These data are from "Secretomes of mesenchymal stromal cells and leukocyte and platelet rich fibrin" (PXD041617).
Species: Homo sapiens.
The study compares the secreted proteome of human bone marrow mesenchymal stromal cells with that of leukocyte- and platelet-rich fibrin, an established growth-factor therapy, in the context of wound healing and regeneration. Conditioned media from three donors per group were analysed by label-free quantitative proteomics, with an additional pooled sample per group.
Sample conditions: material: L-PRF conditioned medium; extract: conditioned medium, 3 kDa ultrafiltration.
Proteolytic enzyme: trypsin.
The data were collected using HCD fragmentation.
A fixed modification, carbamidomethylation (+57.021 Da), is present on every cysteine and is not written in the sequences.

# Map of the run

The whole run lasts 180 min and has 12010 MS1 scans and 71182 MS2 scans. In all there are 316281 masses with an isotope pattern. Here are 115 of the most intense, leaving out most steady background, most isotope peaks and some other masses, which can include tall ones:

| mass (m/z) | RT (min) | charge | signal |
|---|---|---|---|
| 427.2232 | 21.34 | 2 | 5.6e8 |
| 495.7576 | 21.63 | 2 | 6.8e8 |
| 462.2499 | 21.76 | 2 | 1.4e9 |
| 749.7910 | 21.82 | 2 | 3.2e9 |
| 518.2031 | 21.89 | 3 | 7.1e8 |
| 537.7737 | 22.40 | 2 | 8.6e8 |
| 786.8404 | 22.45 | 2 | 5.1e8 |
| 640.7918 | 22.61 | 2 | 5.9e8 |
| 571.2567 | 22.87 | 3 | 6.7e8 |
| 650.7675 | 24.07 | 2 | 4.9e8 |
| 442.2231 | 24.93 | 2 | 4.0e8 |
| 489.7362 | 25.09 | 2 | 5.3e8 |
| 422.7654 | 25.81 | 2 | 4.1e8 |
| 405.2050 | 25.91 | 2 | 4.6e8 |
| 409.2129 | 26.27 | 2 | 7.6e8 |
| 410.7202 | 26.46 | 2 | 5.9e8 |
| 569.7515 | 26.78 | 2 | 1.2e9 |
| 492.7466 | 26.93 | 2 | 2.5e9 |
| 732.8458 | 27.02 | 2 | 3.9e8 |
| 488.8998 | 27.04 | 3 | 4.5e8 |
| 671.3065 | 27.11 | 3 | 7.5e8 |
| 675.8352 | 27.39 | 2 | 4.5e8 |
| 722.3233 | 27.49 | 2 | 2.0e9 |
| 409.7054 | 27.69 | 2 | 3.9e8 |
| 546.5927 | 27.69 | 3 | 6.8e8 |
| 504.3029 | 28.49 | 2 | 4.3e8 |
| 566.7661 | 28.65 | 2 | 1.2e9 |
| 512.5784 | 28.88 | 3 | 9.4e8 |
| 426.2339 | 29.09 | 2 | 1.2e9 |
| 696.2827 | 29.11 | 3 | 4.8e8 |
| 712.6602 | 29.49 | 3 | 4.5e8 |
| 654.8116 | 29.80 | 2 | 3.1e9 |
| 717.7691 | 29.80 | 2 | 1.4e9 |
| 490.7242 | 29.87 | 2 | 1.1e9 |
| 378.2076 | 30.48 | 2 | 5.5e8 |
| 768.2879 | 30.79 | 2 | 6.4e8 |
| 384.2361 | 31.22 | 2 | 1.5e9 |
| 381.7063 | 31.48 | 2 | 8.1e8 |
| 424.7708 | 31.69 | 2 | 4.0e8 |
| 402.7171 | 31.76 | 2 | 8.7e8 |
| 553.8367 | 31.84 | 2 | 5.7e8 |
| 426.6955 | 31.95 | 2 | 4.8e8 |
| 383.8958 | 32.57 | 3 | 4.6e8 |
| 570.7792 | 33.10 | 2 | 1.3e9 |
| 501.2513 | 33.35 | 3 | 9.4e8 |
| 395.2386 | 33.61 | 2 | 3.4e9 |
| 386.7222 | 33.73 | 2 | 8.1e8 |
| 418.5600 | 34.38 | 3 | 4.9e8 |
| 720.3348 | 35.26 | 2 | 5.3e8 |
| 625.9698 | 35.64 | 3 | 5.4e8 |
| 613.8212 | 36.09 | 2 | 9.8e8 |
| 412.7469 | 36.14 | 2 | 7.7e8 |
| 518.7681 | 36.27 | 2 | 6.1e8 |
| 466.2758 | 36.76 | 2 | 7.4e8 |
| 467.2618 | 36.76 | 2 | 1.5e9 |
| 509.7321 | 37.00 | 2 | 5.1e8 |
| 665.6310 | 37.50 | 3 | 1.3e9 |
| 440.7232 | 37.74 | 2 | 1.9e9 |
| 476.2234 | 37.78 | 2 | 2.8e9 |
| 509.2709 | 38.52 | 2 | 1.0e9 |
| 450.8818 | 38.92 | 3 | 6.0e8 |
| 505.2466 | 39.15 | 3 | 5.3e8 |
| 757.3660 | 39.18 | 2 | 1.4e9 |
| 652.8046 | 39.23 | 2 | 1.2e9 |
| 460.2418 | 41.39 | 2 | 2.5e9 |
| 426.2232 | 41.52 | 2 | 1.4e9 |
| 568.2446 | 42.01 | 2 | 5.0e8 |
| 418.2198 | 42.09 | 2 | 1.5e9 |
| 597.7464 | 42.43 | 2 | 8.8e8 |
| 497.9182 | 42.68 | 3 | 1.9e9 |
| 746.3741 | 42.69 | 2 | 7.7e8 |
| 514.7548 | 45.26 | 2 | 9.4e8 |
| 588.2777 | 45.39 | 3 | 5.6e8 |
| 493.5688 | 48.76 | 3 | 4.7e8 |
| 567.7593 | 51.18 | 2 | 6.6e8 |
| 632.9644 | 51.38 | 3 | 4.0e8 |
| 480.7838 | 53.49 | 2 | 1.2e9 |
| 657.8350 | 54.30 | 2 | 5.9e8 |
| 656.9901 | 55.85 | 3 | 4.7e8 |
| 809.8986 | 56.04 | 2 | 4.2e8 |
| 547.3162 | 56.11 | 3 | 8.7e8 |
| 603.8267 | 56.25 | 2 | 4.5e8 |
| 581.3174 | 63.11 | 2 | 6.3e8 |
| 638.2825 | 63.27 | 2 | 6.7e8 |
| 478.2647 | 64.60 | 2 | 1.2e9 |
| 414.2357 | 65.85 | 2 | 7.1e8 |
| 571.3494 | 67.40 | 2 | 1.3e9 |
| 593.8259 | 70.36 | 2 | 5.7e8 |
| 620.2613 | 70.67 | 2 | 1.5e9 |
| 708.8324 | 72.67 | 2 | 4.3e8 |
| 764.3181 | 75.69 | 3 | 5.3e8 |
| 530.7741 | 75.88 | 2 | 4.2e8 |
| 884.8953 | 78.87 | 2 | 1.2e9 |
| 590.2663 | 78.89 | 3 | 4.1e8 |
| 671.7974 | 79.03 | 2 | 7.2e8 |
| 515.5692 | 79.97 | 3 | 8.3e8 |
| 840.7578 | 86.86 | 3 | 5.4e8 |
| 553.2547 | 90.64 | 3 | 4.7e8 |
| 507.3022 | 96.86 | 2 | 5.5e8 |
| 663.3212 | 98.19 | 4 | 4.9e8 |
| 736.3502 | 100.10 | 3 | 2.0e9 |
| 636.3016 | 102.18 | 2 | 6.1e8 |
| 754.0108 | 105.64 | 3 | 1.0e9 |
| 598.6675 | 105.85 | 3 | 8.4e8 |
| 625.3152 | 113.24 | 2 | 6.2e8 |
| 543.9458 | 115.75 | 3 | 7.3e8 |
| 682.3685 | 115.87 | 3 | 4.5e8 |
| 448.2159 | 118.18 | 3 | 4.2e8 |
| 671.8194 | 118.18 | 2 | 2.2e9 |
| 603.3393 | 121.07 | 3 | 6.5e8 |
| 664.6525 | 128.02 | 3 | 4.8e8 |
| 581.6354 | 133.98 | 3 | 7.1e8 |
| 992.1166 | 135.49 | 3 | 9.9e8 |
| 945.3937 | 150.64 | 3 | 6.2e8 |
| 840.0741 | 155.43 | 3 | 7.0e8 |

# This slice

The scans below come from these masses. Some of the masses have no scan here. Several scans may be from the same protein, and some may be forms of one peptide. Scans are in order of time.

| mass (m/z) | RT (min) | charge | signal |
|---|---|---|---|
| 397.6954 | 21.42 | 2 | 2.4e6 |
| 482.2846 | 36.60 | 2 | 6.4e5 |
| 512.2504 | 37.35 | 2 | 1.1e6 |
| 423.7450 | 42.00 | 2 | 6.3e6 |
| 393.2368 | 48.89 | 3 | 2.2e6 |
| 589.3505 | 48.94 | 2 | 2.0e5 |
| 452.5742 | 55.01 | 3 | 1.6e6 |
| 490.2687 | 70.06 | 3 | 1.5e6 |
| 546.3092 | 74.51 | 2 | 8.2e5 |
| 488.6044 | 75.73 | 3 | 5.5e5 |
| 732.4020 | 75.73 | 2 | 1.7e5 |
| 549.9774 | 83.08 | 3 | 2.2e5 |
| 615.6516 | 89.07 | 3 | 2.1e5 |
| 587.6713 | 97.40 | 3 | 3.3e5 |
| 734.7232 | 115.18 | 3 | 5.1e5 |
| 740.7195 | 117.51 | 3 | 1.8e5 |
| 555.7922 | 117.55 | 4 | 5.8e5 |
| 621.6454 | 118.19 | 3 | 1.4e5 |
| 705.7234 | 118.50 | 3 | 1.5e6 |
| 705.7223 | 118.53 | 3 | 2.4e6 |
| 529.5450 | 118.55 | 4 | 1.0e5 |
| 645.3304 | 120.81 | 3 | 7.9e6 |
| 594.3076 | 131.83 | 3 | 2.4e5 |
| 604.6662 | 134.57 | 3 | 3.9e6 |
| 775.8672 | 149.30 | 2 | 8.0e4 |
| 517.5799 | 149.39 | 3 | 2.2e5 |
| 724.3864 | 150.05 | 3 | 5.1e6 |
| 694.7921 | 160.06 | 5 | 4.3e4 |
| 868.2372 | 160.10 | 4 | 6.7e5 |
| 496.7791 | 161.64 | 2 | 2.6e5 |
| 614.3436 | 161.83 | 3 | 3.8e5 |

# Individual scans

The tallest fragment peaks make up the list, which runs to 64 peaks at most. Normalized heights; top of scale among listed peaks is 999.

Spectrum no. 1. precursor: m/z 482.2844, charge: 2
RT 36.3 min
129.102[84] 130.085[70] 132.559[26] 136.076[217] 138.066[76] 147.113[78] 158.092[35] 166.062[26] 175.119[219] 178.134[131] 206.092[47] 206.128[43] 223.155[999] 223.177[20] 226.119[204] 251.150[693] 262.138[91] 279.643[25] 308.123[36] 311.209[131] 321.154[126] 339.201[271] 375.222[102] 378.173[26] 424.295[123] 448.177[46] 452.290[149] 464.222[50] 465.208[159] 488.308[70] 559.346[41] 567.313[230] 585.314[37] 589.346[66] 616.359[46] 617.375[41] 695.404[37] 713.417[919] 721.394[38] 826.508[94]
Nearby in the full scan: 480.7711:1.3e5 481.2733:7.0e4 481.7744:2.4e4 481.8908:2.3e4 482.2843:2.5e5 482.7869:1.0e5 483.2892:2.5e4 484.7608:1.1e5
Peak assignments: y1 = 147.11, y2 = 262.14, y3 = 375.22, y4 = 488.31, y5 = 559.35, y6 = 616.36, y7 = 713.42, y8 = 826.51, b2 = 251.15, b6 = 589.35, y1-H2O = 129.10, y1-NH3 = 130.09, y7-H2O = 695.40, a2 = 223.16, PGA internal = 226.12, LPGA internal = 339.20, PGALL internal = 452.29, PGALLD internal = 567.31
Top candidate: HLPGALLDK
Confidence: very strong, 99%
Runners-up: -

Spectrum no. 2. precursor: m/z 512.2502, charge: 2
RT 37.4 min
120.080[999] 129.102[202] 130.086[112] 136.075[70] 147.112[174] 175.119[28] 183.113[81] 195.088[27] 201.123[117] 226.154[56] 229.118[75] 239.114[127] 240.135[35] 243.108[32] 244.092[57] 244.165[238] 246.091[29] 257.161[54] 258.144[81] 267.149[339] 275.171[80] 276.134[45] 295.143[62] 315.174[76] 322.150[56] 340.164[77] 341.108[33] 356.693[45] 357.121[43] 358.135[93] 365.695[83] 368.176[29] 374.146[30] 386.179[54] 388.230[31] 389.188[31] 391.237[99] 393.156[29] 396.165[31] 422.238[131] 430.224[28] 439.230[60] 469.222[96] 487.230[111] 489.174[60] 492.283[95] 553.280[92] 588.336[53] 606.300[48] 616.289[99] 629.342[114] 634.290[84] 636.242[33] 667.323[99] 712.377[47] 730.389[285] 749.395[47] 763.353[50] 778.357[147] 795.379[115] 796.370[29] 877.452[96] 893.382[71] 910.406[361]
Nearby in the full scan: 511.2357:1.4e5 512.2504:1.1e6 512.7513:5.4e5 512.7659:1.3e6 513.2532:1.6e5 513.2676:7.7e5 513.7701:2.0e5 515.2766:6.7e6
Peak assignments: y1 = 147.11, y2 = 275.17, y3 = 422.24, y4 = 553.28, y5 = 667.32, y6 = 795.38, y7 = 910.41, b2 = 229.12, y1-H2O = 129.10, y1-NH3 = 130.09, y2-H2O = 257.16, y2-NH3 = 258.14, y6-NH3 = 778.36, y7-NH3 = 893.38, a2 = 201.12, QN internal = 243.11, DQ internal = 244.09, NM internal = 246.09, FQ internal = 276.13, DQN internal = 358.14, QNM internal = 374.15, NMF internal = 393.16, DQNM internal = 489.17, Imm-F = 120.08
Top candidate: IDQNMFQK
Confidence: very strong, 99%
Runners-up: -

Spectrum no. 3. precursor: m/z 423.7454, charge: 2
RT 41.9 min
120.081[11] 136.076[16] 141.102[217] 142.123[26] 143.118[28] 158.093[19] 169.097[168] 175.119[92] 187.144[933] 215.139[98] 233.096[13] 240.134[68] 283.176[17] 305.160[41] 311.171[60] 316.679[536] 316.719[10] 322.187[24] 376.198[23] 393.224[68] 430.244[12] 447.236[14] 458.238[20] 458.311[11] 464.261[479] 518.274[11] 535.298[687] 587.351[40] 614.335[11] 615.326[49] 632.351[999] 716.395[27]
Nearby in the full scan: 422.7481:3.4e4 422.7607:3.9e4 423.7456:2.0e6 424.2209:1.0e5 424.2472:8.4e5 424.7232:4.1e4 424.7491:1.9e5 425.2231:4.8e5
Peak assignments: y1 = 175.12, y2 = 322.19, y3 = 393.22, y4 = 464.26, y5 = 535.30, y6 = 632.35, y6++ = 316.68, b2 = 215.14, y1-NH3 = 158.09, y2-NH3 = 305.16, y3-NH3 = 376.20, y4-NH3 = 447.24, y5-NH3 = 518.27, y6-NH3 = 615.33, a2 = 187.14, PA-CO internal = 141.10, PA internal = 169.10, PAA internal = 240.13, PAAA internal = 311.17, PAAAF internal = 458.24, Imm-F = 120.08
Top candidate: TLPAAAFR
Confidence: very strong, 99%
Runners-up: -

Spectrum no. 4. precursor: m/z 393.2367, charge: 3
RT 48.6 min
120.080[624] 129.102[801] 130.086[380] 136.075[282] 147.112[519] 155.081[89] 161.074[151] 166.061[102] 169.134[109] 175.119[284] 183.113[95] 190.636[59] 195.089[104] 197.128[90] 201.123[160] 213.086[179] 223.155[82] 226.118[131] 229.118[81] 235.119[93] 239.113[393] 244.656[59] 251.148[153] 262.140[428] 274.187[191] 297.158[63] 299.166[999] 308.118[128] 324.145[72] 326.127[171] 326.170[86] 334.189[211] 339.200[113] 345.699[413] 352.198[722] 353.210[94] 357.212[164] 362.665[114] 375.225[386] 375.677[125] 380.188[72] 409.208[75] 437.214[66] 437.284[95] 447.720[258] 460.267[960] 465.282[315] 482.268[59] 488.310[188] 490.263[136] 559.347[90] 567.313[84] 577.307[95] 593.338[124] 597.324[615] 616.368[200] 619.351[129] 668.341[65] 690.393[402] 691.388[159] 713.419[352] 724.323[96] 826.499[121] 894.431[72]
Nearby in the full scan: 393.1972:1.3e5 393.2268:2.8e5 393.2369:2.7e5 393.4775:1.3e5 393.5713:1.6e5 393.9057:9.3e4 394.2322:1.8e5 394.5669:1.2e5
Against scan 1, this peptide measures about 214.13 Da heavier. Shared peaks include that scan's y1, y2, y3, y4, y5, y6, y7 and y8. Moved by the same mass: scan 1's b2 to 465.28 (b4 here).
Peak assignments: y1 = 147.11, y2 = 262.14, y3 = 375.23, y4 = 488.31, y4++ = 244.66, y5 = 559.35, y6 = 616.37, y7 = 713.42, y7++ = 357.21, y8 = 826.50, b3 = 352.20, b4 = 465.28, b6 = 619.35, b7 = 690.39, b7++ = 345.70, y1-H2O = 129.10, y1-NH3 = 130.09, b2-H2O = 197.13, b3-H2O = 334.19, a4 = 437.28, PGA internal = 226.12, LPGA internal = 339.20, PGALLD internal = 567.31
Top candidate: ITHLPGALLDK
Confidence: very strong, 99%
Runners-up: -

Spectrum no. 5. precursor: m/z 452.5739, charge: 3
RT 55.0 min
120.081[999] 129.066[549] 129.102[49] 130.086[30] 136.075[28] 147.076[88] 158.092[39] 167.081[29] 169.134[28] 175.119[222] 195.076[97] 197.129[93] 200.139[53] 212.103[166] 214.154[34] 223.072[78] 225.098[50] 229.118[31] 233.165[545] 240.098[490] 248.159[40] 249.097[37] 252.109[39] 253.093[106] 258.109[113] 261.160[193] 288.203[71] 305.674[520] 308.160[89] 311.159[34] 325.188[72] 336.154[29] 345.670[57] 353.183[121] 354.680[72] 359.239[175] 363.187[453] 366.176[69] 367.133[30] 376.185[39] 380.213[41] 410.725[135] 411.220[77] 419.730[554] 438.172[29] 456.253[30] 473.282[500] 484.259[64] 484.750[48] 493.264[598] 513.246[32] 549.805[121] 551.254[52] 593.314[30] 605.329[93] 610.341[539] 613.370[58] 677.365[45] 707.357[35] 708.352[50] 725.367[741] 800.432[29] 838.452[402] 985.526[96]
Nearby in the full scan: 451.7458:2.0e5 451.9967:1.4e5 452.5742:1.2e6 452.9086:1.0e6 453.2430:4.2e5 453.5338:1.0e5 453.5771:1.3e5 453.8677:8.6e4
Peak assignments: y1 = 175.12, y2 = 288.20, y3 = 359.24, y4 = 473.28, y5 = 610.34, y5++ = 305.67, y6 = 725.37, y6++ = 363.19, y7 = 838.45, y7++ = 419.73, y8 = 985.53, y8++ = 493.26, y9++ = 549.81, b2 = 258.11, y1-NH3 = 158.09, y4-NH3 = 456.25, y5-NH3 = 593.31, y6-H2O = 707.36, y7-H2O++ = 410.73, y7-NH3++ = 411.22, y8-H2O++ = 484.26, y8-NH3++ = 484.75, b2-H2O = 240.10, b3-H2O = 353.18, DH-CO internal = 225.10, LD internal = 229.12, LF-CO internal = 233.17, HN internal = 252.11, DH internal = 253.09, LF internal = 261.16, LDH internal = 366.18, DHN internal = 367.13, FLD internal = 376.19, DHNA internal = 438.17, FLDH internal = 513.25, Imm-F = 120.08
Top candidate: EQLFLDHNALR
Confidence: very strong, 99%
Runners-up: -

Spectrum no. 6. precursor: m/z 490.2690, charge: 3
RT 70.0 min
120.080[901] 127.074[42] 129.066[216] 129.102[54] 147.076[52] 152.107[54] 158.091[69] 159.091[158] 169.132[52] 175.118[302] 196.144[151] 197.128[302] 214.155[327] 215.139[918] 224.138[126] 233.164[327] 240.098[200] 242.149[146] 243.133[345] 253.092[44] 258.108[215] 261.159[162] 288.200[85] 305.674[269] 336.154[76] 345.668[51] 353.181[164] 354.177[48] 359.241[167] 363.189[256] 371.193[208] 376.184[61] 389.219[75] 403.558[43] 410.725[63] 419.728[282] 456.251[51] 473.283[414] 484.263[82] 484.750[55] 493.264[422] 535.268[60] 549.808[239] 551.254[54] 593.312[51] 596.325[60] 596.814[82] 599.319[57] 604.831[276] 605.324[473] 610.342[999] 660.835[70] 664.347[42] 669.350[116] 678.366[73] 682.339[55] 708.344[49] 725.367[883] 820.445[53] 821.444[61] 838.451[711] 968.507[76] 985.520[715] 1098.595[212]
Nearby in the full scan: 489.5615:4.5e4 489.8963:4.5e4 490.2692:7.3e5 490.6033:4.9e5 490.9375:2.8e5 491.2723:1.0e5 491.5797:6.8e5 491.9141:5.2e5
Compared with scan 5, this peptide measures about 113.09 Da heavier. Shared peaks include that scan's y5++, y6, y6++, y7, y7++, y8, y8++ and y9++. Shifted by that mass: scan 5's b2 to 371.19 (b3 here).
Peak assignments: y1 = 175.12, y2 = 288.20, y3 = 359.24, y4 = 473.28, y5 = 610.34, y5++ = 305.67, y6 = 725.37, y6++ = 363.19, y7 = 838.45, y7++ = 419.73, y8 = 985.52, y8++ = 493.26, y9 = 1098.60, y9++ = 549.81, y11++ = 678.37, b2 = 243.13, b3 = 371.19, y1-NH3 = 158.09, y4-NH3 = 456.25, y5-NH3 = 593.31, y6-NH3 = 708.34, y6-H2O++ = 354.18, y7-H2O = 820.45, y7-H2O++ = 410.73, y8-NH3 = 968.51, y8-NH3++ = 484.75, y10-H2O++ = 604.83, y10-NH3++ = 605.32, y11-H2O++ = 669.35, b3-H2O = 353.18, a2 = 215.14, p-H2O+++ = 484.26, QL-CO internal = 214.16, LF-CO internal = 233.16, EQ-H2O internal = 240.10, QL internal = 242.15, DH internal = 253.09, EQ internal = 258.11, LF internal = 261.16, FLD internal = 376.18, QLF internal = 389.22, Imm-F = 120.08
Top candidate: LEQLFLDHNALR
Confidence: very strong, 99%
Runners-up: -

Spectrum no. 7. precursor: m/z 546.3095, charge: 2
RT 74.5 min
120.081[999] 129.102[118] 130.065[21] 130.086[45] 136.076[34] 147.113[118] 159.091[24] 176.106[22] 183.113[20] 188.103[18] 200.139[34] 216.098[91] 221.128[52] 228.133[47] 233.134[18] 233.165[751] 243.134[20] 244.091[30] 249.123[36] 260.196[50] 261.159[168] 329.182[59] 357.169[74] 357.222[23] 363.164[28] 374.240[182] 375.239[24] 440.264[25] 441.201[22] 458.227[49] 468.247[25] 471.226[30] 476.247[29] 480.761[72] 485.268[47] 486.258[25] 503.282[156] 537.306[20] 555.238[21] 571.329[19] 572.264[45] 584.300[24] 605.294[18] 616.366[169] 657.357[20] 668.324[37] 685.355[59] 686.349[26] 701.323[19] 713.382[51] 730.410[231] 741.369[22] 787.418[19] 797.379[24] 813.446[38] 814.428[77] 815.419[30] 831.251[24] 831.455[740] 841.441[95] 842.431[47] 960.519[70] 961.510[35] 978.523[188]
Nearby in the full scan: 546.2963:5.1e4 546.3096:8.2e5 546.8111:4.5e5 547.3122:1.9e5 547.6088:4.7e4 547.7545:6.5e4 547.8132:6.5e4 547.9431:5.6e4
Peak assignments: y1 = 147.11, y2 = 260.20, y3 = 374.24, y4 = 503.28, y5 = 616.37, y6 = 730.41, y7 = 831.46, y8 = 978.52, b2 = 261.16, b4 = 476.25, y1-H2O = 129.10, y1-NH3 = 130.09, y4-H2O = 485.27, y4-NH3 = 486.26, y6-NH3 = 713.38, y7-H2O = 813.45, y7-NH3 = 814.43, y8-H2O = 960.52, y8-H2O++ = 480.76, a2 = 233.17, p-H2O++ = 537.31, TN-CO internal = 188.10, NL-CO internal = 200.14, TN internal = 216.10, FT-CO internal = 221.13, NL internal = 228.13, LE internal = 243.13, EN internal = 244.09, FT internal = 249.12, TNL internal = 329.18, FTN internal = 363.16, TNLE internal = 458.23, Imm-F = 120.08
Top candidate: LFTNLENLK
Confidence: very strong, 99%
Runners-up: -

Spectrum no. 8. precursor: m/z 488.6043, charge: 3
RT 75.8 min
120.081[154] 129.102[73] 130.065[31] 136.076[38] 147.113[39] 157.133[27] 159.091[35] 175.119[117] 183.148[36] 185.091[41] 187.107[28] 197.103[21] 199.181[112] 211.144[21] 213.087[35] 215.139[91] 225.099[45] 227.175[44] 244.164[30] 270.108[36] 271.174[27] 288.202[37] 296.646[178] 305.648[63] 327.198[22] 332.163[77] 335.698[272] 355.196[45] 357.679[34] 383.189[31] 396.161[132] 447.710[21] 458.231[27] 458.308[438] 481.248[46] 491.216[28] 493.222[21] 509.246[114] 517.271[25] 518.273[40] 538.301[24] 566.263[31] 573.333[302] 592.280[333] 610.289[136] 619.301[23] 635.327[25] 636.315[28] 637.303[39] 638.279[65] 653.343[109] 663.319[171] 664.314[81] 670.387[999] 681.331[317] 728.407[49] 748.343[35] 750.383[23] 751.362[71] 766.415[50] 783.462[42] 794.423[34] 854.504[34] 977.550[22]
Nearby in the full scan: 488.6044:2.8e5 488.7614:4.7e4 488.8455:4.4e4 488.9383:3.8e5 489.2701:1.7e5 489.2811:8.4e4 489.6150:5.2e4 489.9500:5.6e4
Peak assignments: y1 = 175.12, y2 = 288.20, y4 = 458.31, y5 = 573.33, y6 = 670.39, y6++ = 335.70, y7 = 783.46, y8 = 854.50, b2 = 225.10, b4 = 396.16, b5 = 509.25, b6 = 610.29, b6++ = 305.65, b7 = 681.33, b8 = 794.42, y2-NH3 = 271.17, b6-H2O = 592.28, b6-H2O++ = 296.65, b7-H2O = 663.32, b7-H2O++ = 332.16, a2 = 197.10, a5 = 481.25, a8 = 766.42, LP-CO internal = 183.15, PD-CO internal = 185.09, LL-CO internal = 199.18, LP internal = 211.14, PD internal = 213.09, LT internal = 215.14, LL internal = 227.18, PDG internal = 270.11, LPDG internal = 383.19
Top candidate: HSNGLTALPDGLLR
Confidence: very strong, 99%
Runners-up: -

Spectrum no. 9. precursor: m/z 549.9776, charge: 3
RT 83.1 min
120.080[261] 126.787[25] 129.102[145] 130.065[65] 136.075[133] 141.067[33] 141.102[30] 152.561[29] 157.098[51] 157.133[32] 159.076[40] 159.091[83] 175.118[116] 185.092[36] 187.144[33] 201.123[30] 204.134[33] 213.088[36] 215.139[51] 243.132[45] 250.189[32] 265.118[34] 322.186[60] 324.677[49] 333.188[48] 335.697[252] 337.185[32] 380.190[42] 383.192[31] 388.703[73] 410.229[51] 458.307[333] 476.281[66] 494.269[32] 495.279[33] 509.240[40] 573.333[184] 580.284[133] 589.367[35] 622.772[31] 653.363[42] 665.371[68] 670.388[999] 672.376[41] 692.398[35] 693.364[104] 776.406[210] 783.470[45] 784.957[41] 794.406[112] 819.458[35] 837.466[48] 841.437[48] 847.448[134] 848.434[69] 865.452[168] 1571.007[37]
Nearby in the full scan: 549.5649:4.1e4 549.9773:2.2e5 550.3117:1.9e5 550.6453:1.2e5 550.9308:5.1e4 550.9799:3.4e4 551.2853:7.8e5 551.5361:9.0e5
Against scan 8, this peptide measures about 184.12 Da heavier. Recurring here: that scan's y1, y4, y5, y6, y6++ and y7. Shifted by that mass: that scan's b4 to 580.28 (b6 here), b5 to 693.36 (b7 here), b6 to 794.41 (b8 here), b7 to 865.45 (b9 here).
Peak assignments: y1 = 175.12, y4 = 458.31, y5 = 573.33, y6 = 670.39, y6++ = 335.70, y7 = 783.47, b3 = 322.19, b6 = 580.28, b7 = 693.36, b8 = 794.41, b9 = 865.45, y6-NH3 = 653.36, b8-H2O = 776.41, b8-H2O++ = 388.70, b9-H2O = 847.45, b9-NH3 = 848.43, a2 = 157.13, a7 = 665.37, PD-CO internal = 185.09, LT-CO internal = 187.14, PD internal = 213.09, LT internal = 215.14, LPDG internal = 383.19
Top candidate: ALHSNGLTALPDGLLR
Confidence: very strong, 99%
Runners-up: -

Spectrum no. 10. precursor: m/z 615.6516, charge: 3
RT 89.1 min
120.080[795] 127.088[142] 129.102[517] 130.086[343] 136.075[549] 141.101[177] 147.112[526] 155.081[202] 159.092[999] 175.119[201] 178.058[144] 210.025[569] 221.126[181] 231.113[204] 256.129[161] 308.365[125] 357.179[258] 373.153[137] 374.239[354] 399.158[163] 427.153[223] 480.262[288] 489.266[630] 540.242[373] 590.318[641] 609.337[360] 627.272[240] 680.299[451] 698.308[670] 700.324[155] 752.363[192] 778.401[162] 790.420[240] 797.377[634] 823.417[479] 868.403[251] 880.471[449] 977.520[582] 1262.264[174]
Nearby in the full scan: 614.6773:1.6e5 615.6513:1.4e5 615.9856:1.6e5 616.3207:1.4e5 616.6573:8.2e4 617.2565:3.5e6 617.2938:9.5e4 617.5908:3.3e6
Peak assignments: y1 = 147.11, y8 = 880.47, y9 = 977.52, y9++ = 489.27, b4 = 427.15, b5 = 540.24, b6 = 627.27, b7 = 698.31, b8 = 797.38, b9 = 868.40, y1-H2O = 129.10, y1-NH3 = 130.09, y9-H2O++ = 480.26, b7-H2O = 680.30, a4 = 399.16, PG internal = 155.08, PGT internal = 256.13, Imm-F = 120.08
Top candidate: SDSHISAVAPGTFSDLIK
Confidence: strong, 90%
Runners-up: -

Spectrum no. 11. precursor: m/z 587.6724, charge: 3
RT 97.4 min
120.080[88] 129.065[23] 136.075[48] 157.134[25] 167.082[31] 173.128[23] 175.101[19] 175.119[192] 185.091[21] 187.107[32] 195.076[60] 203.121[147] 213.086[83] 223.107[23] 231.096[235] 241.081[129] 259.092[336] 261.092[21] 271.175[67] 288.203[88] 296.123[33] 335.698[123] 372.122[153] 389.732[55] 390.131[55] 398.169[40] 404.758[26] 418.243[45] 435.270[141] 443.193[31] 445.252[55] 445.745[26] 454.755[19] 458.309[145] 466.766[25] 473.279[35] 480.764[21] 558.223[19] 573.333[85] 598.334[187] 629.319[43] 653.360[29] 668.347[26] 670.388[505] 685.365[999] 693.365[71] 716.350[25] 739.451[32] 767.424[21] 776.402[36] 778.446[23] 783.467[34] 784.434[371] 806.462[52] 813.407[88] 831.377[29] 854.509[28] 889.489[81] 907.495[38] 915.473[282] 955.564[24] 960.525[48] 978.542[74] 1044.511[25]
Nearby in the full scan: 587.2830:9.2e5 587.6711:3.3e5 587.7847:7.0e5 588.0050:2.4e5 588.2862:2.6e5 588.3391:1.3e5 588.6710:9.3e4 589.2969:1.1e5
Against scan 9, the neutral mass is about 113.08 Da heavier. Recurring here: that scan's y1, y4, y5, y6, y6++ and y7. Shifted by that mass: scan 9's b3 to 435.27 (b4 here), b6 to 693.37 (b7 here), b7 to 806.46 (b8 here), b8 to 907.50 (b9 here), b9 to 978.54 (b10 here).
Peak assignments: y1 = 175.12, y2 = 288.20, y4 = 458.31, y5 = 573.33, y6 = 670.39, y6++ = 335.70, y7 = 783.47, y8 = 854.51, y9 = 955.56, b4 = 435.27, b7 = 693.37, b8 = 806.46, b9 = 907.50, b10 = 978.54, y2-NH3 = 271.18, y6-NH3 = 653.36, b9-H2O = 889.49, b9-H2O++ = 445.25, b9-NH3++ = 445.75, b10-H2O = 960.53, b10-H2O++ = 480.76, a2 = 157.13
Top candidate: LALHSNGLTALPDGLLR
Confidence: very strong, 99%
Runners-up: -

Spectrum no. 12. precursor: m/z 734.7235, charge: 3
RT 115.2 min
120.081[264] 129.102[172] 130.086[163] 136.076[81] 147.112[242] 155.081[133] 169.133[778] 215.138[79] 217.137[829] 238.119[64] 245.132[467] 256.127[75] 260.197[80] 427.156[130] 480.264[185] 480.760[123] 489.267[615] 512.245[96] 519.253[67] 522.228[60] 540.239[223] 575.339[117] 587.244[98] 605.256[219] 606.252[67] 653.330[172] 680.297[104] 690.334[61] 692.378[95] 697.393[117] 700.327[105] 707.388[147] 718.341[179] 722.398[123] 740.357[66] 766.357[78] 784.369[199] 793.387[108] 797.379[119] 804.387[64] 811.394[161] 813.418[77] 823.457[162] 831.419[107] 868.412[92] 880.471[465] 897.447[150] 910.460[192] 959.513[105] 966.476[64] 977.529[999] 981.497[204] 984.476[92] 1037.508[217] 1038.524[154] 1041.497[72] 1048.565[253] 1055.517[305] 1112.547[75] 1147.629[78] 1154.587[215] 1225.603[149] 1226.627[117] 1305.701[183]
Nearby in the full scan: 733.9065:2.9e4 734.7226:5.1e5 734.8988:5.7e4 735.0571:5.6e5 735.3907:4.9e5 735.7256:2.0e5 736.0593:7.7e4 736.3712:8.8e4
Compared with scan 10, the neutral mass is about 357.22 Da heavier. Shared peaks include that scan's y1, y8, y9 and y9++. Shifted by that mass: scan 10's b4 to 784.37 (b7 here), b5 to 897.45 (b8 here), b6 to 984.48 (b9 here), b7 to 1055.52 (b10 here), b8 to 1154.59 (b11 here).
Peak assignments: y1 = 147.11, y2 = 260.20, y5 = 575.34, y7 = 823.46, y8 = 880.47, y9 = 977.53, y9++ = 489.27, y10 = 1048.57, y11 = 1147.63, y13 = 1305.70, b2 = 245.13, b7 = 784.37, b8 = 897.45, b9 = 984.48, b10 = 1055.52, b11 = 1154.59, y1-H2O = 129.10, y1-NH3 = 130.09, y9-H2O = 959.51, y9-H2O++ = 480.26, y9-NH3++ = 480.76, b7-H2O = 766.36, b9-H2O = 966.48, b10-H2O = 1037.51, b10-H2O++ = 519.25, a2 = 217.14, PG internal = 155.08, PGT-H2O internal = 238.12, PGT internal = 256.13, SDSH internal = 427.16, PGTFSD internal = 605.26, Imm-F = 120.08
Top candidate: LMISDSHISAVAPGTFSDLIK
Confidence: very strong, 99%
Runners-up: -

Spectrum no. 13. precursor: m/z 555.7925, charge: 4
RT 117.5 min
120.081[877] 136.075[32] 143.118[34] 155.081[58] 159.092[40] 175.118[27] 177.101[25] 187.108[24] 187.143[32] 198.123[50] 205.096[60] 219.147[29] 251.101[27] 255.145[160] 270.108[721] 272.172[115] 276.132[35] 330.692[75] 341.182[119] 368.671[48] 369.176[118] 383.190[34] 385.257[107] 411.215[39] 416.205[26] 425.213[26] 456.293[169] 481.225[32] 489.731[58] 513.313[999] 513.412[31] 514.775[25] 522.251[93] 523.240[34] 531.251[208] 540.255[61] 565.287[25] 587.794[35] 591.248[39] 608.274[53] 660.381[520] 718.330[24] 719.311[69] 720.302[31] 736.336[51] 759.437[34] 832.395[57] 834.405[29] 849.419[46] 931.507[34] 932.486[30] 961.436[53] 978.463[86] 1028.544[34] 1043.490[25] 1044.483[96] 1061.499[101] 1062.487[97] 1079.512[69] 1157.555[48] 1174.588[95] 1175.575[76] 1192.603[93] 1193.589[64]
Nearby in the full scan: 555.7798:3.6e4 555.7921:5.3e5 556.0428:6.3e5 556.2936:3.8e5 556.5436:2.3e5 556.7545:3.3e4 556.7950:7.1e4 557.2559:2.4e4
Peak assignments: y1 = 175.12, y2 = 272.17, y3 = 385.26, y4 = 456.29, y5 = 513.31, y6 = 660.38, y6++ = 330.69, y7 = 759.44, y9 = 931.51, y10 = 1028.54, y10++ = 514.78, y17++ = 932.49, b5 = 608.27, b6 = 736.34, b6++ = 368.67, b7 = 849.42, b7++ = 425.21, b8 = 978.46, b8++ = 489.73, b9 = 1079.51, b9++ = 540.26, b10 = 1192.60, y2-NH3 = 255.15, b5-NH3 = 591.25, b6-H2O = 718.33, b6-NH3 = 719.31, b7-NH3 = 832.40, b7-H2O++ = 416.21, b8-NH3 = 961.44, b8-NH3++ = 481.23, b9-H2O = 1061.50, b9-NH3 = 1062.49, b9-H2O++ = 531.25, b10-H2O = 1174.59, b10-NH3 = 1175.58, b10-H2O++ = 587.79, PG internal = 155.08, FG-CO internal = 177.10, FG internal = 205.10, PGD internal = 270.11, FGA internal = 276.13, PGDV internal = 369.18, LPGD internal = 383.19, Imm-F = 120.08
Top candidate: QLDHNQLETLPGDVFGALPR
Confidence: very strong, 99%
Runners-up: -

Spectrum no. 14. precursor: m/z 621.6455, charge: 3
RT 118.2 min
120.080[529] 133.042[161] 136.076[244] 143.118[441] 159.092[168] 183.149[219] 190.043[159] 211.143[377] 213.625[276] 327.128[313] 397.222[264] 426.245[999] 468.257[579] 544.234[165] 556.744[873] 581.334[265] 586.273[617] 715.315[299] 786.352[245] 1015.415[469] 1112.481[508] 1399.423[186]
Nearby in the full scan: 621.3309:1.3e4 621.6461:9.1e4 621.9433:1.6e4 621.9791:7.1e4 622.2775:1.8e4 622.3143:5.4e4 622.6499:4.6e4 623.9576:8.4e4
Peak assignments: y4 = 426.25, y4++ = 213.63, y5 = 586.27, y6 = 715.32, y7 = 786.35, y10 = 1015.42, y11 = 1112.48, y11++ = 556.74, a2 = 143.12, LP-CO internal = 183.15, LP internal = 211.14, PGGD internal = 327.13, PLW internal = 397.22, PLWA internal = 468.26, Imm-C(cam) = 133.04, Imm-W = 159.09
Top candidate: GLPLWALPGGDAECPGPR
Confidence: strong, 90%
Runners-up: -

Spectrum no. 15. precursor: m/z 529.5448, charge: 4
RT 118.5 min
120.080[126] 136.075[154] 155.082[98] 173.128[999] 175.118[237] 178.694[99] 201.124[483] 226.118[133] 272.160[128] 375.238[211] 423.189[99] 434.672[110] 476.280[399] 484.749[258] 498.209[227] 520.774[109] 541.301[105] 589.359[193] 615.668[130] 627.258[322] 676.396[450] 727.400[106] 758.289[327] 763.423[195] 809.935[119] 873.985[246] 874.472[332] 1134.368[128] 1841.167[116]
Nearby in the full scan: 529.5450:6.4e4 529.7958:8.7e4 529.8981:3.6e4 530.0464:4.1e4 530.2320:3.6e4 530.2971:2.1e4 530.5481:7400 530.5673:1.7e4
Peak assignments: y1 = 175.12, y3 = 375.24, y4 = 476.28, y5 = 589.36, y6 = 676.40, y7 = 763.42, y14++ = 809.94, y16++ = 873.99, b2 = 201.12, b3 = 272.16, y13-H2O++ = 727.40, a2 = 173.13, PG internal = 155.08, APG internal = 226.12, Imm-F = 120.08
Top candidate: SIAPGAFDRLPNLSSLTLSR
Confidence: very strong, 99%
Runners-up: -

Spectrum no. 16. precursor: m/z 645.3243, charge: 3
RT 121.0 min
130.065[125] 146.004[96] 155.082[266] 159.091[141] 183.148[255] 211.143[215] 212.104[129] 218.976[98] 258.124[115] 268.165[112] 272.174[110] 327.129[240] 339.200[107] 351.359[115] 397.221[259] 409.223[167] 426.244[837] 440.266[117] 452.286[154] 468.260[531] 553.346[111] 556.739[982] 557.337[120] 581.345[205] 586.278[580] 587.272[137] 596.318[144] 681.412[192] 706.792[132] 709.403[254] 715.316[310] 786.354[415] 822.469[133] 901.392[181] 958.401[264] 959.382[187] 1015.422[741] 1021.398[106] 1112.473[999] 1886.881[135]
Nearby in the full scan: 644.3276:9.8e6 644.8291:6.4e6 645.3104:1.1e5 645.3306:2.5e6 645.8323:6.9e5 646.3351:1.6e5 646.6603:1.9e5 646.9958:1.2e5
Compared with scan 14, the neutral mass is about 71.04 Da heavier. Shared peaks include that scan's y4, y5, y6, y7, y10, y11 and y11++.
Peak assignments: y2 = 272.17, y4 = 426.24, y5 = 586.28, y6 = 715.32, y7 = 786.35, y8 = 901.39, y9 = 958.40, y10 = 1015.42, y11 = 1112.47, y11++ = 556.74, b4 = 339.20, b5 = 452.29, b7 = 709.40, y4-NH3 = 409.22, PG internal = 155.08, LP-CO internal = 183.15, LP internal = 211.14, PGG internal = 212.10, WA internal = 258.12, GLP internal = 268.17, PGGD internal = 327.13, PLW internal = 397.22, PLWA internal = 468.26, PLWAL internal = 581.35, Imm-W = 159.09
Top candidate: AGLPLWALPGGDAECPGPR
Confidence: very strong, 99%
Runners-up: -

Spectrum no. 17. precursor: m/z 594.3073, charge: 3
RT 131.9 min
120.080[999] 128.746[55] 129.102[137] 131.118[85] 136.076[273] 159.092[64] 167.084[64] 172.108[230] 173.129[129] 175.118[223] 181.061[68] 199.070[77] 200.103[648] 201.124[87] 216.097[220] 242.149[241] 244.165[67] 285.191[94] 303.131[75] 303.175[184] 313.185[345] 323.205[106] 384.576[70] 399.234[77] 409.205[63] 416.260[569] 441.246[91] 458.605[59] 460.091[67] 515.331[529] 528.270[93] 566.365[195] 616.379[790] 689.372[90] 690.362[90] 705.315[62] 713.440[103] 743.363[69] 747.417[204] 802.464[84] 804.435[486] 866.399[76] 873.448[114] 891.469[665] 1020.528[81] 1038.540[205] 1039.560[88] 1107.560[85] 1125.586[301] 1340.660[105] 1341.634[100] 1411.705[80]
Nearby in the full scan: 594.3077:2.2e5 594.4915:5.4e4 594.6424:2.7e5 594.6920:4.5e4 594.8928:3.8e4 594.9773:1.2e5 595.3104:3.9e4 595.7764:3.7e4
Peak assignments: y1 = 175.12, y2 = 303.18, y3 = 416.26, y4 = 515.33, y5 = 616.38, y6 = 747.42, y7 = 804.44, y8 = 891.47, y9 = 1038.54, y10 = 1125.59, y12 = 1340.66, b2 = 200.10, b3 = 313.19, b4 = 441.25, b5 = 528.27, b7 = 743.36, y3-NH3 = 399.23, y8-H2O = 873.45, y9-H2O = 1020.53, y10-H2O = 1107.56, a2 = 172.11, a3 = 285.19, TV-CO internal = 173.13, TV internal = 201.12, QS internal = 216.10, LQ internal = 242.15, SQS internal = 303.13, Imm-F = 120.08
Top candidate: [+43.0058]-GVLQSQSFSGMTVLQR
Confidence: strong, 85%
Runners-up: another sequence or form (very weak, 15%)

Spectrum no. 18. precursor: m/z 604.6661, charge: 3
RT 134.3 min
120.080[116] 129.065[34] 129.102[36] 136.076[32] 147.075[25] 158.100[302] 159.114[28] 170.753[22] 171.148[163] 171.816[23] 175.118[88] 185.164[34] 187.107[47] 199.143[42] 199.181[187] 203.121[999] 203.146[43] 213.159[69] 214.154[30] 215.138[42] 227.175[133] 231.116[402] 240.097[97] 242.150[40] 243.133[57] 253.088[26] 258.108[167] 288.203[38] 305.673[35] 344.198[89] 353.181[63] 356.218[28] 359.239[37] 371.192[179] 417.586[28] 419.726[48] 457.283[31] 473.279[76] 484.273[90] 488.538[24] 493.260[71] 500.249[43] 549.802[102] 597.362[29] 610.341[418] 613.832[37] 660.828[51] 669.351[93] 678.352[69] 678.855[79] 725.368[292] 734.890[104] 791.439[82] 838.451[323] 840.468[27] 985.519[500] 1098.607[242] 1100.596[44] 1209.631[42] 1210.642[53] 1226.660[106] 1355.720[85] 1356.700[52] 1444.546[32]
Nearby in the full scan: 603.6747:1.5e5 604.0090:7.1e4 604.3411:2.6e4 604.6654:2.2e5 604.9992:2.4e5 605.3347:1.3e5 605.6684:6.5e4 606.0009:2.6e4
Against scan 6, this peptide measures about 343.19 Da heavier. The peaks in common include scan 6's y6, y7, y7++, y8, y8++, y9, y9++ and y11++.
Peak assignments: y1 = 175.12, y2 = 288.20, y3 = 359.24, y4 = 473.28, y5 = 610.34, y5++ = 305.67, y6 = 725.37, y7 = 838.45, y7++ = 419.73, y8 = 985.52, y8++ = 493.26, y9 = 1098.61, y9++ = 549.80, y10 = 1226.66, y10++ = 613.83, y11 = 1355.72, y11++ = 678.35, y12++ = 734.89, y13++ = 791.44, b2 = 231.12, b3 = 344.20, b4 = 457.28, y10-NH3 = 1209.63, y11-H2O++ = 669.35, a2 = 203.12, VL-CO internal = 185.16, LL-CO internal = 199.18, VL internal = 213.16, QL-CO internal = 214.15, LE-CO internal = 215.14, LL internal = 227.18, EQ-H2O internal = 240.10, QL internal = 242.15, LE internal = 243.13, EQ internal = 258.11, LEQ-H2O internal = 353.18, LLE internal = 356.22, LEQ internal = 371.19, LLEQ internal = 484.27, Imm-F = 120.08, y11++ M+1 = 678.86, y10-NH3 M+1 = 1210.64
Top candidate: MVLLEQLFLDHNALR
Confidence: very strong, 99%
Runners-up: -

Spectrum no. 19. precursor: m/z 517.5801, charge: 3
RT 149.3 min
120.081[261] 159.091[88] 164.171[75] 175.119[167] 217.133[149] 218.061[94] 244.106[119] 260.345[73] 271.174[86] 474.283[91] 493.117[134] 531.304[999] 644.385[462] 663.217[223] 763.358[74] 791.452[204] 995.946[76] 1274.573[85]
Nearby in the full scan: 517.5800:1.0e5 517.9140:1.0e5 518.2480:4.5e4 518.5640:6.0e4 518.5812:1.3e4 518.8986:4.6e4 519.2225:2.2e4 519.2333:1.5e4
Peak assignments: y1 = 175.12, y3 = 474.28, y4 = 531.30, y5 = 644.39, y6 = 791.45, b4 = 493.12, b6 = 663.22, y2-NH3 = 271.17, CG internal = 218.06, GW internal = 244.11, Imm-F = 120.08, Imm-W = 159.09
Top candidate: CDCGLGPFLGWLR
Confidence: very strong, 99%
Runners-up: -

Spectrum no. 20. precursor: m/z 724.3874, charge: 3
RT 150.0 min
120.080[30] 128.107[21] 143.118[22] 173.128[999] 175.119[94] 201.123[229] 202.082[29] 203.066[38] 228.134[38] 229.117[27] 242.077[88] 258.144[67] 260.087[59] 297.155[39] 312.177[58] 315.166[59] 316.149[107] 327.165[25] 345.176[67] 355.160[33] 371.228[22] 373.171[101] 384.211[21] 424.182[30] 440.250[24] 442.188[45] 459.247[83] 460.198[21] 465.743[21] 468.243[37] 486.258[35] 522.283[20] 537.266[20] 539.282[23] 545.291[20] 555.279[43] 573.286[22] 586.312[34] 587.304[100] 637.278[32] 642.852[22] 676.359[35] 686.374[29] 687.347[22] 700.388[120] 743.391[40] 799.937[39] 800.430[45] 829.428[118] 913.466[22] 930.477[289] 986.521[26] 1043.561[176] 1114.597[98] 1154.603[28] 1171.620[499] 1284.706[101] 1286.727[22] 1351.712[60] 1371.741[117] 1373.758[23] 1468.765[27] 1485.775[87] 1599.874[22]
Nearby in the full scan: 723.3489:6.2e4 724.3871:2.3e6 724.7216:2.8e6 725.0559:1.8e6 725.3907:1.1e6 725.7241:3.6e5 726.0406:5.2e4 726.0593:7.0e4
Peak assignments: y1 = 175.12, y2 = 312.18, y3 = 459.25, y4 = 587.30, y5 = 700.39, y6 = 829.43, y7 = 930.48, y7++ = 465.74, y8 = 1043.56, y8++ = 522.28, y9 = 1114.60, y10 = 1171.62, y10++ = 586.31, y11 = 1284.71, y11++ = 642.85, y12 = 1371.74, y13 = 1485.78, y13++ = 743.39, y14++ = 799.94, b2 = 201.12, b3 = 316.15, b5 = 460.20, b6 = 573.29, b7 = 686.37, y10-NH3 = 1154.60, y13-NH3 = 1468.77, b5-H2O = 442.19, b6-H2O = 555.28, a2 = 173.13, a6 = 545.29, NS internal = 202.08, DS internal = 203.07, LN internal = 228.13, LD internal = 229.12, DSG-H2O internal = 242.08, SGL internal = 258.14, DSG internal = 260.09, LNS-H2O internal = 297.16, LNS internal = 315.17, SGLL internal = 371.23, LDSG internal = 373.17, Imm-F = 120.08
Top candidate: SLDSGLLNSLGALTELQFHR
Confidence: strong, 95%
Runners-up: -

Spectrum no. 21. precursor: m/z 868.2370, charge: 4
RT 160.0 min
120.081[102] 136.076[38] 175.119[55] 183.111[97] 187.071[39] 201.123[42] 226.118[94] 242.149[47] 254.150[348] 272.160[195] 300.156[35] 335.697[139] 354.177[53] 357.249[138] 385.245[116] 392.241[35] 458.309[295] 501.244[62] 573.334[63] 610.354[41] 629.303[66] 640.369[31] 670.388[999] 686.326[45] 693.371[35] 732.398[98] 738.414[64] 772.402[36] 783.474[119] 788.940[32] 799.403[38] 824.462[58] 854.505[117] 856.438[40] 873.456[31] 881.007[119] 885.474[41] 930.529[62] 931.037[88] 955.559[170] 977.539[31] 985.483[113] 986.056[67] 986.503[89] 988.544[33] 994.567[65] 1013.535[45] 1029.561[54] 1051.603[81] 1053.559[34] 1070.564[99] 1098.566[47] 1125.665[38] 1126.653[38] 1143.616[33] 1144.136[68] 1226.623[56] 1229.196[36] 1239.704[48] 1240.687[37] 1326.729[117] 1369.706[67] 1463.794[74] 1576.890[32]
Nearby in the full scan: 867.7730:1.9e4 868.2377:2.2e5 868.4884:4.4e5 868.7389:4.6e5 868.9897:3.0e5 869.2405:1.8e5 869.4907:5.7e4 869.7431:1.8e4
Against scan 11, the neutral mass is about 1708.92 Da heavier. Shared peaks include that scan's y1, y4, y5, y6, y6++, y7, y8 and y9.
Peak assignments: y1 = 175.12, y4 = 458.31, y5 = 573.33, y6 = 670.39, y6++ = 335.70, y7 = 783.47, y7++ = 392.24, y8 = 854.51, y9 = 955.56, y11 = 1125.67, y12 = 1239.70, y13 = 1326.73, y14 = 1463.79, y14++ = 732.40, y15 = 1576.89, y15++ = 788.94, y16++ = 824.46, y17++ = 881.01, y18++ = 930.53, y19++ = 994.57, y22++ = 1144.14, y24++ = 1229.20, b2 = 201.12, b3 = 272.16, b4 = 385.25, b6 = 610.35, b8 = 738.41, b9 = 885.47, b10 = 1013.54, b11 = 1070.56, b14 = 1369.71, y10-NH3 = 1051.60, y19-NH3++ = 986.06, b2-H2O = 183.11, b3-H2O = 254.15, a4 = 357.25, GE internal = 187.07, PQ internal = 226.12, LQ internal = 242.15, LGE internal = 300.16, PQGA internal = 354.18, PQGAF internal = 501.24, PQGAFQ internal = 629.30, Imm-F = 120.08, y18++ M+1 = 931.04
Top candidate: LSALPQGAFQGLGELQVLALHSNGLTALPDGLLR
Confidence: very strong, 99%
Runners-up: -

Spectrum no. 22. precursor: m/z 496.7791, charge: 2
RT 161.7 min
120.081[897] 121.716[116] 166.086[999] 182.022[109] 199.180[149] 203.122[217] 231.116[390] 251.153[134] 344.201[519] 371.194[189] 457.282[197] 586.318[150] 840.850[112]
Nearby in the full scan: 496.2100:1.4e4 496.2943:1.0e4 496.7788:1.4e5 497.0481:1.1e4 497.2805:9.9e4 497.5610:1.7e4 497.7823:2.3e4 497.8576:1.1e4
Relative to scan 18, this peptide measures about 819.43 Da lighter. The peaks in common include that scan's b2, b3 and b4. Shifted by that mass: scan 18's y8 to 166.09 (y1 here).
Peak assignments: y1 = 166.09, b2 = 231.12, b3 = 344.20, b4 = 457.28, b5 = 586.32, a2 = 203.12, LEQ internal = 371.19, Imm-F = 120.08
Top candidate: MVLLEQLF
Confidence: very strong, 99%
Runners-up: -

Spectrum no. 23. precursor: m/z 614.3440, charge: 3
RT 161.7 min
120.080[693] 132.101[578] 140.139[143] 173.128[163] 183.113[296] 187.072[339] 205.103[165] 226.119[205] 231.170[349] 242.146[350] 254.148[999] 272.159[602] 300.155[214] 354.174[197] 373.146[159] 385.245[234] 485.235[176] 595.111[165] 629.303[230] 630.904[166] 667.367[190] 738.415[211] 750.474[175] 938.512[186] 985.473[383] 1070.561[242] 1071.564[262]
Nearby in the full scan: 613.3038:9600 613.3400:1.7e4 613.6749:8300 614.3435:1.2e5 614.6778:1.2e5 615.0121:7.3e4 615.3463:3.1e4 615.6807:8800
Compared with scan 21, this peptide measures about 1628.91 Da lighter. The peaks in common include that scan's b3, b4, b8 and b11.
Peak assignments: y1 = 132.10, y2 = 231.17, b3 = 272.16, b4 = 385.25, b7 = 667.37, b8 = 738.42, b11 = 1070.56, b2-H2O = 183.11, b3-H2O = 254.15, a2 = 173.13, GE internal = 187.07, PQ internal = 226.12, LGE internal = 300.16, PQGA internal = 354.17, PQGAFQ internal = 629.30, Imm-F = 120.08, b11 M+1 = 1071.56
Top candidate: LSALPQGAFQGLGELQVL
Confidence: strong, 90%
Runners-up: -

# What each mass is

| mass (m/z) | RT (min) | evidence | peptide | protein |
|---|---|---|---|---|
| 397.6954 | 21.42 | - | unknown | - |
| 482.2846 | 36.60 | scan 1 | HLPGALLDK | GP5 |
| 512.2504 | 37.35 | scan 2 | IDQNMFQK | GP5 |
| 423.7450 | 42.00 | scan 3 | TLPAAAFR | GP5 |
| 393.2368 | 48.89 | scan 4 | ITHLPGALLDK | GP5 |
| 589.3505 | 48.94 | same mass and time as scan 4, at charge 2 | ITHLPGALLDK | GP5 |
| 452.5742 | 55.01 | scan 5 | EQLFLDHNALR | GP5 |
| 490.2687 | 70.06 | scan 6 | LEQLFLDHNALR | GP5 |
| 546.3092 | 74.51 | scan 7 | LFTNLENLK | GP5 |
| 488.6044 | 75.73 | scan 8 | HSNGLTALPDGLLR | GP5 |
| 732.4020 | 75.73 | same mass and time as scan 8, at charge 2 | HSNGLTALPDGLLR | GP5 |
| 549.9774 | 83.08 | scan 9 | ALHSNGLTALPDGLLR | GP5 |
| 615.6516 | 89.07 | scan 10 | SDSHISAVAPGTFSDLIK | GP5 |
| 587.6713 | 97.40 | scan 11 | LALHSNGLTALPDGLLR | GP5 |
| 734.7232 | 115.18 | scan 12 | LMISDSHISAVAPGTFSDLIK | GP5 |
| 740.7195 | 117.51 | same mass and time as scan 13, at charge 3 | QLDHNQLETLPGDVFGALPR | GP5 |
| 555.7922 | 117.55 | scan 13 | QLDHNQLETLPGDVFGALPR | GP5 |
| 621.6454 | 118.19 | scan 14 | GLPLWALPGGDAECPGPR | GP5 |
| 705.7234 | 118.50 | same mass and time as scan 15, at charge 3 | SIAPGAFDRLPNLSSLTLSR | GP5 |
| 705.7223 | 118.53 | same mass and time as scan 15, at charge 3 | SIAPGAFDRLPNLSSLTLSR | GP5 |
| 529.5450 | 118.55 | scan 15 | SIAPGAFDRLPNLSSLTLSR | GP5 |
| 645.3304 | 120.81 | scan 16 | AGLPLWALPGGDAECPGPR | GP5 |
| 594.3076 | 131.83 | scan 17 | [+43.0058]-GVLQSQSFSGMTVLQR | GP5 |
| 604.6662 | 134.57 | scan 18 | MVLLEQLFLDHNALR | GP5 |
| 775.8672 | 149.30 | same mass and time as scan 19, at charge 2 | CDCGLGPFLGWLR | GP5 |
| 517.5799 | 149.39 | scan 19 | CDCGLGPFLGWLR | GP5 |
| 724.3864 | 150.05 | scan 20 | SLDSGLLNSLGALTELQFHR | GP5 |
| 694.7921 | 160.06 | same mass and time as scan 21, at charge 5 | LSALPQGAFQGLGELQVLALHSNGLTALPDGLLR | GP5 |
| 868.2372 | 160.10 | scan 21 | LSALPQGAFQGLGELQVLALHSNGLTALPDGLLR | GP5 |
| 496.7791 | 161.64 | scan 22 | MVLLEQLF | GP5 |
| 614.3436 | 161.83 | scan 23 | LSALPQGAFQGLGELQVL | GP5 |

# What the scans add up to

- Scans 1, 2, 3, 4, 5, 6, 7, 8, 9, 10, 11, 12, 13, 14, 15, 16, 17, 18, 19, 20, 21, 22 and 23: 23 peptides of Platelet glycoprotein V (GP5, P40197). These scans cover residues 63-99, 110-135, 137-144, 165-173, 208-227, 232-251, 304-311, 327-360, 393-412, 425-437 and 458-476 of its 560 residues.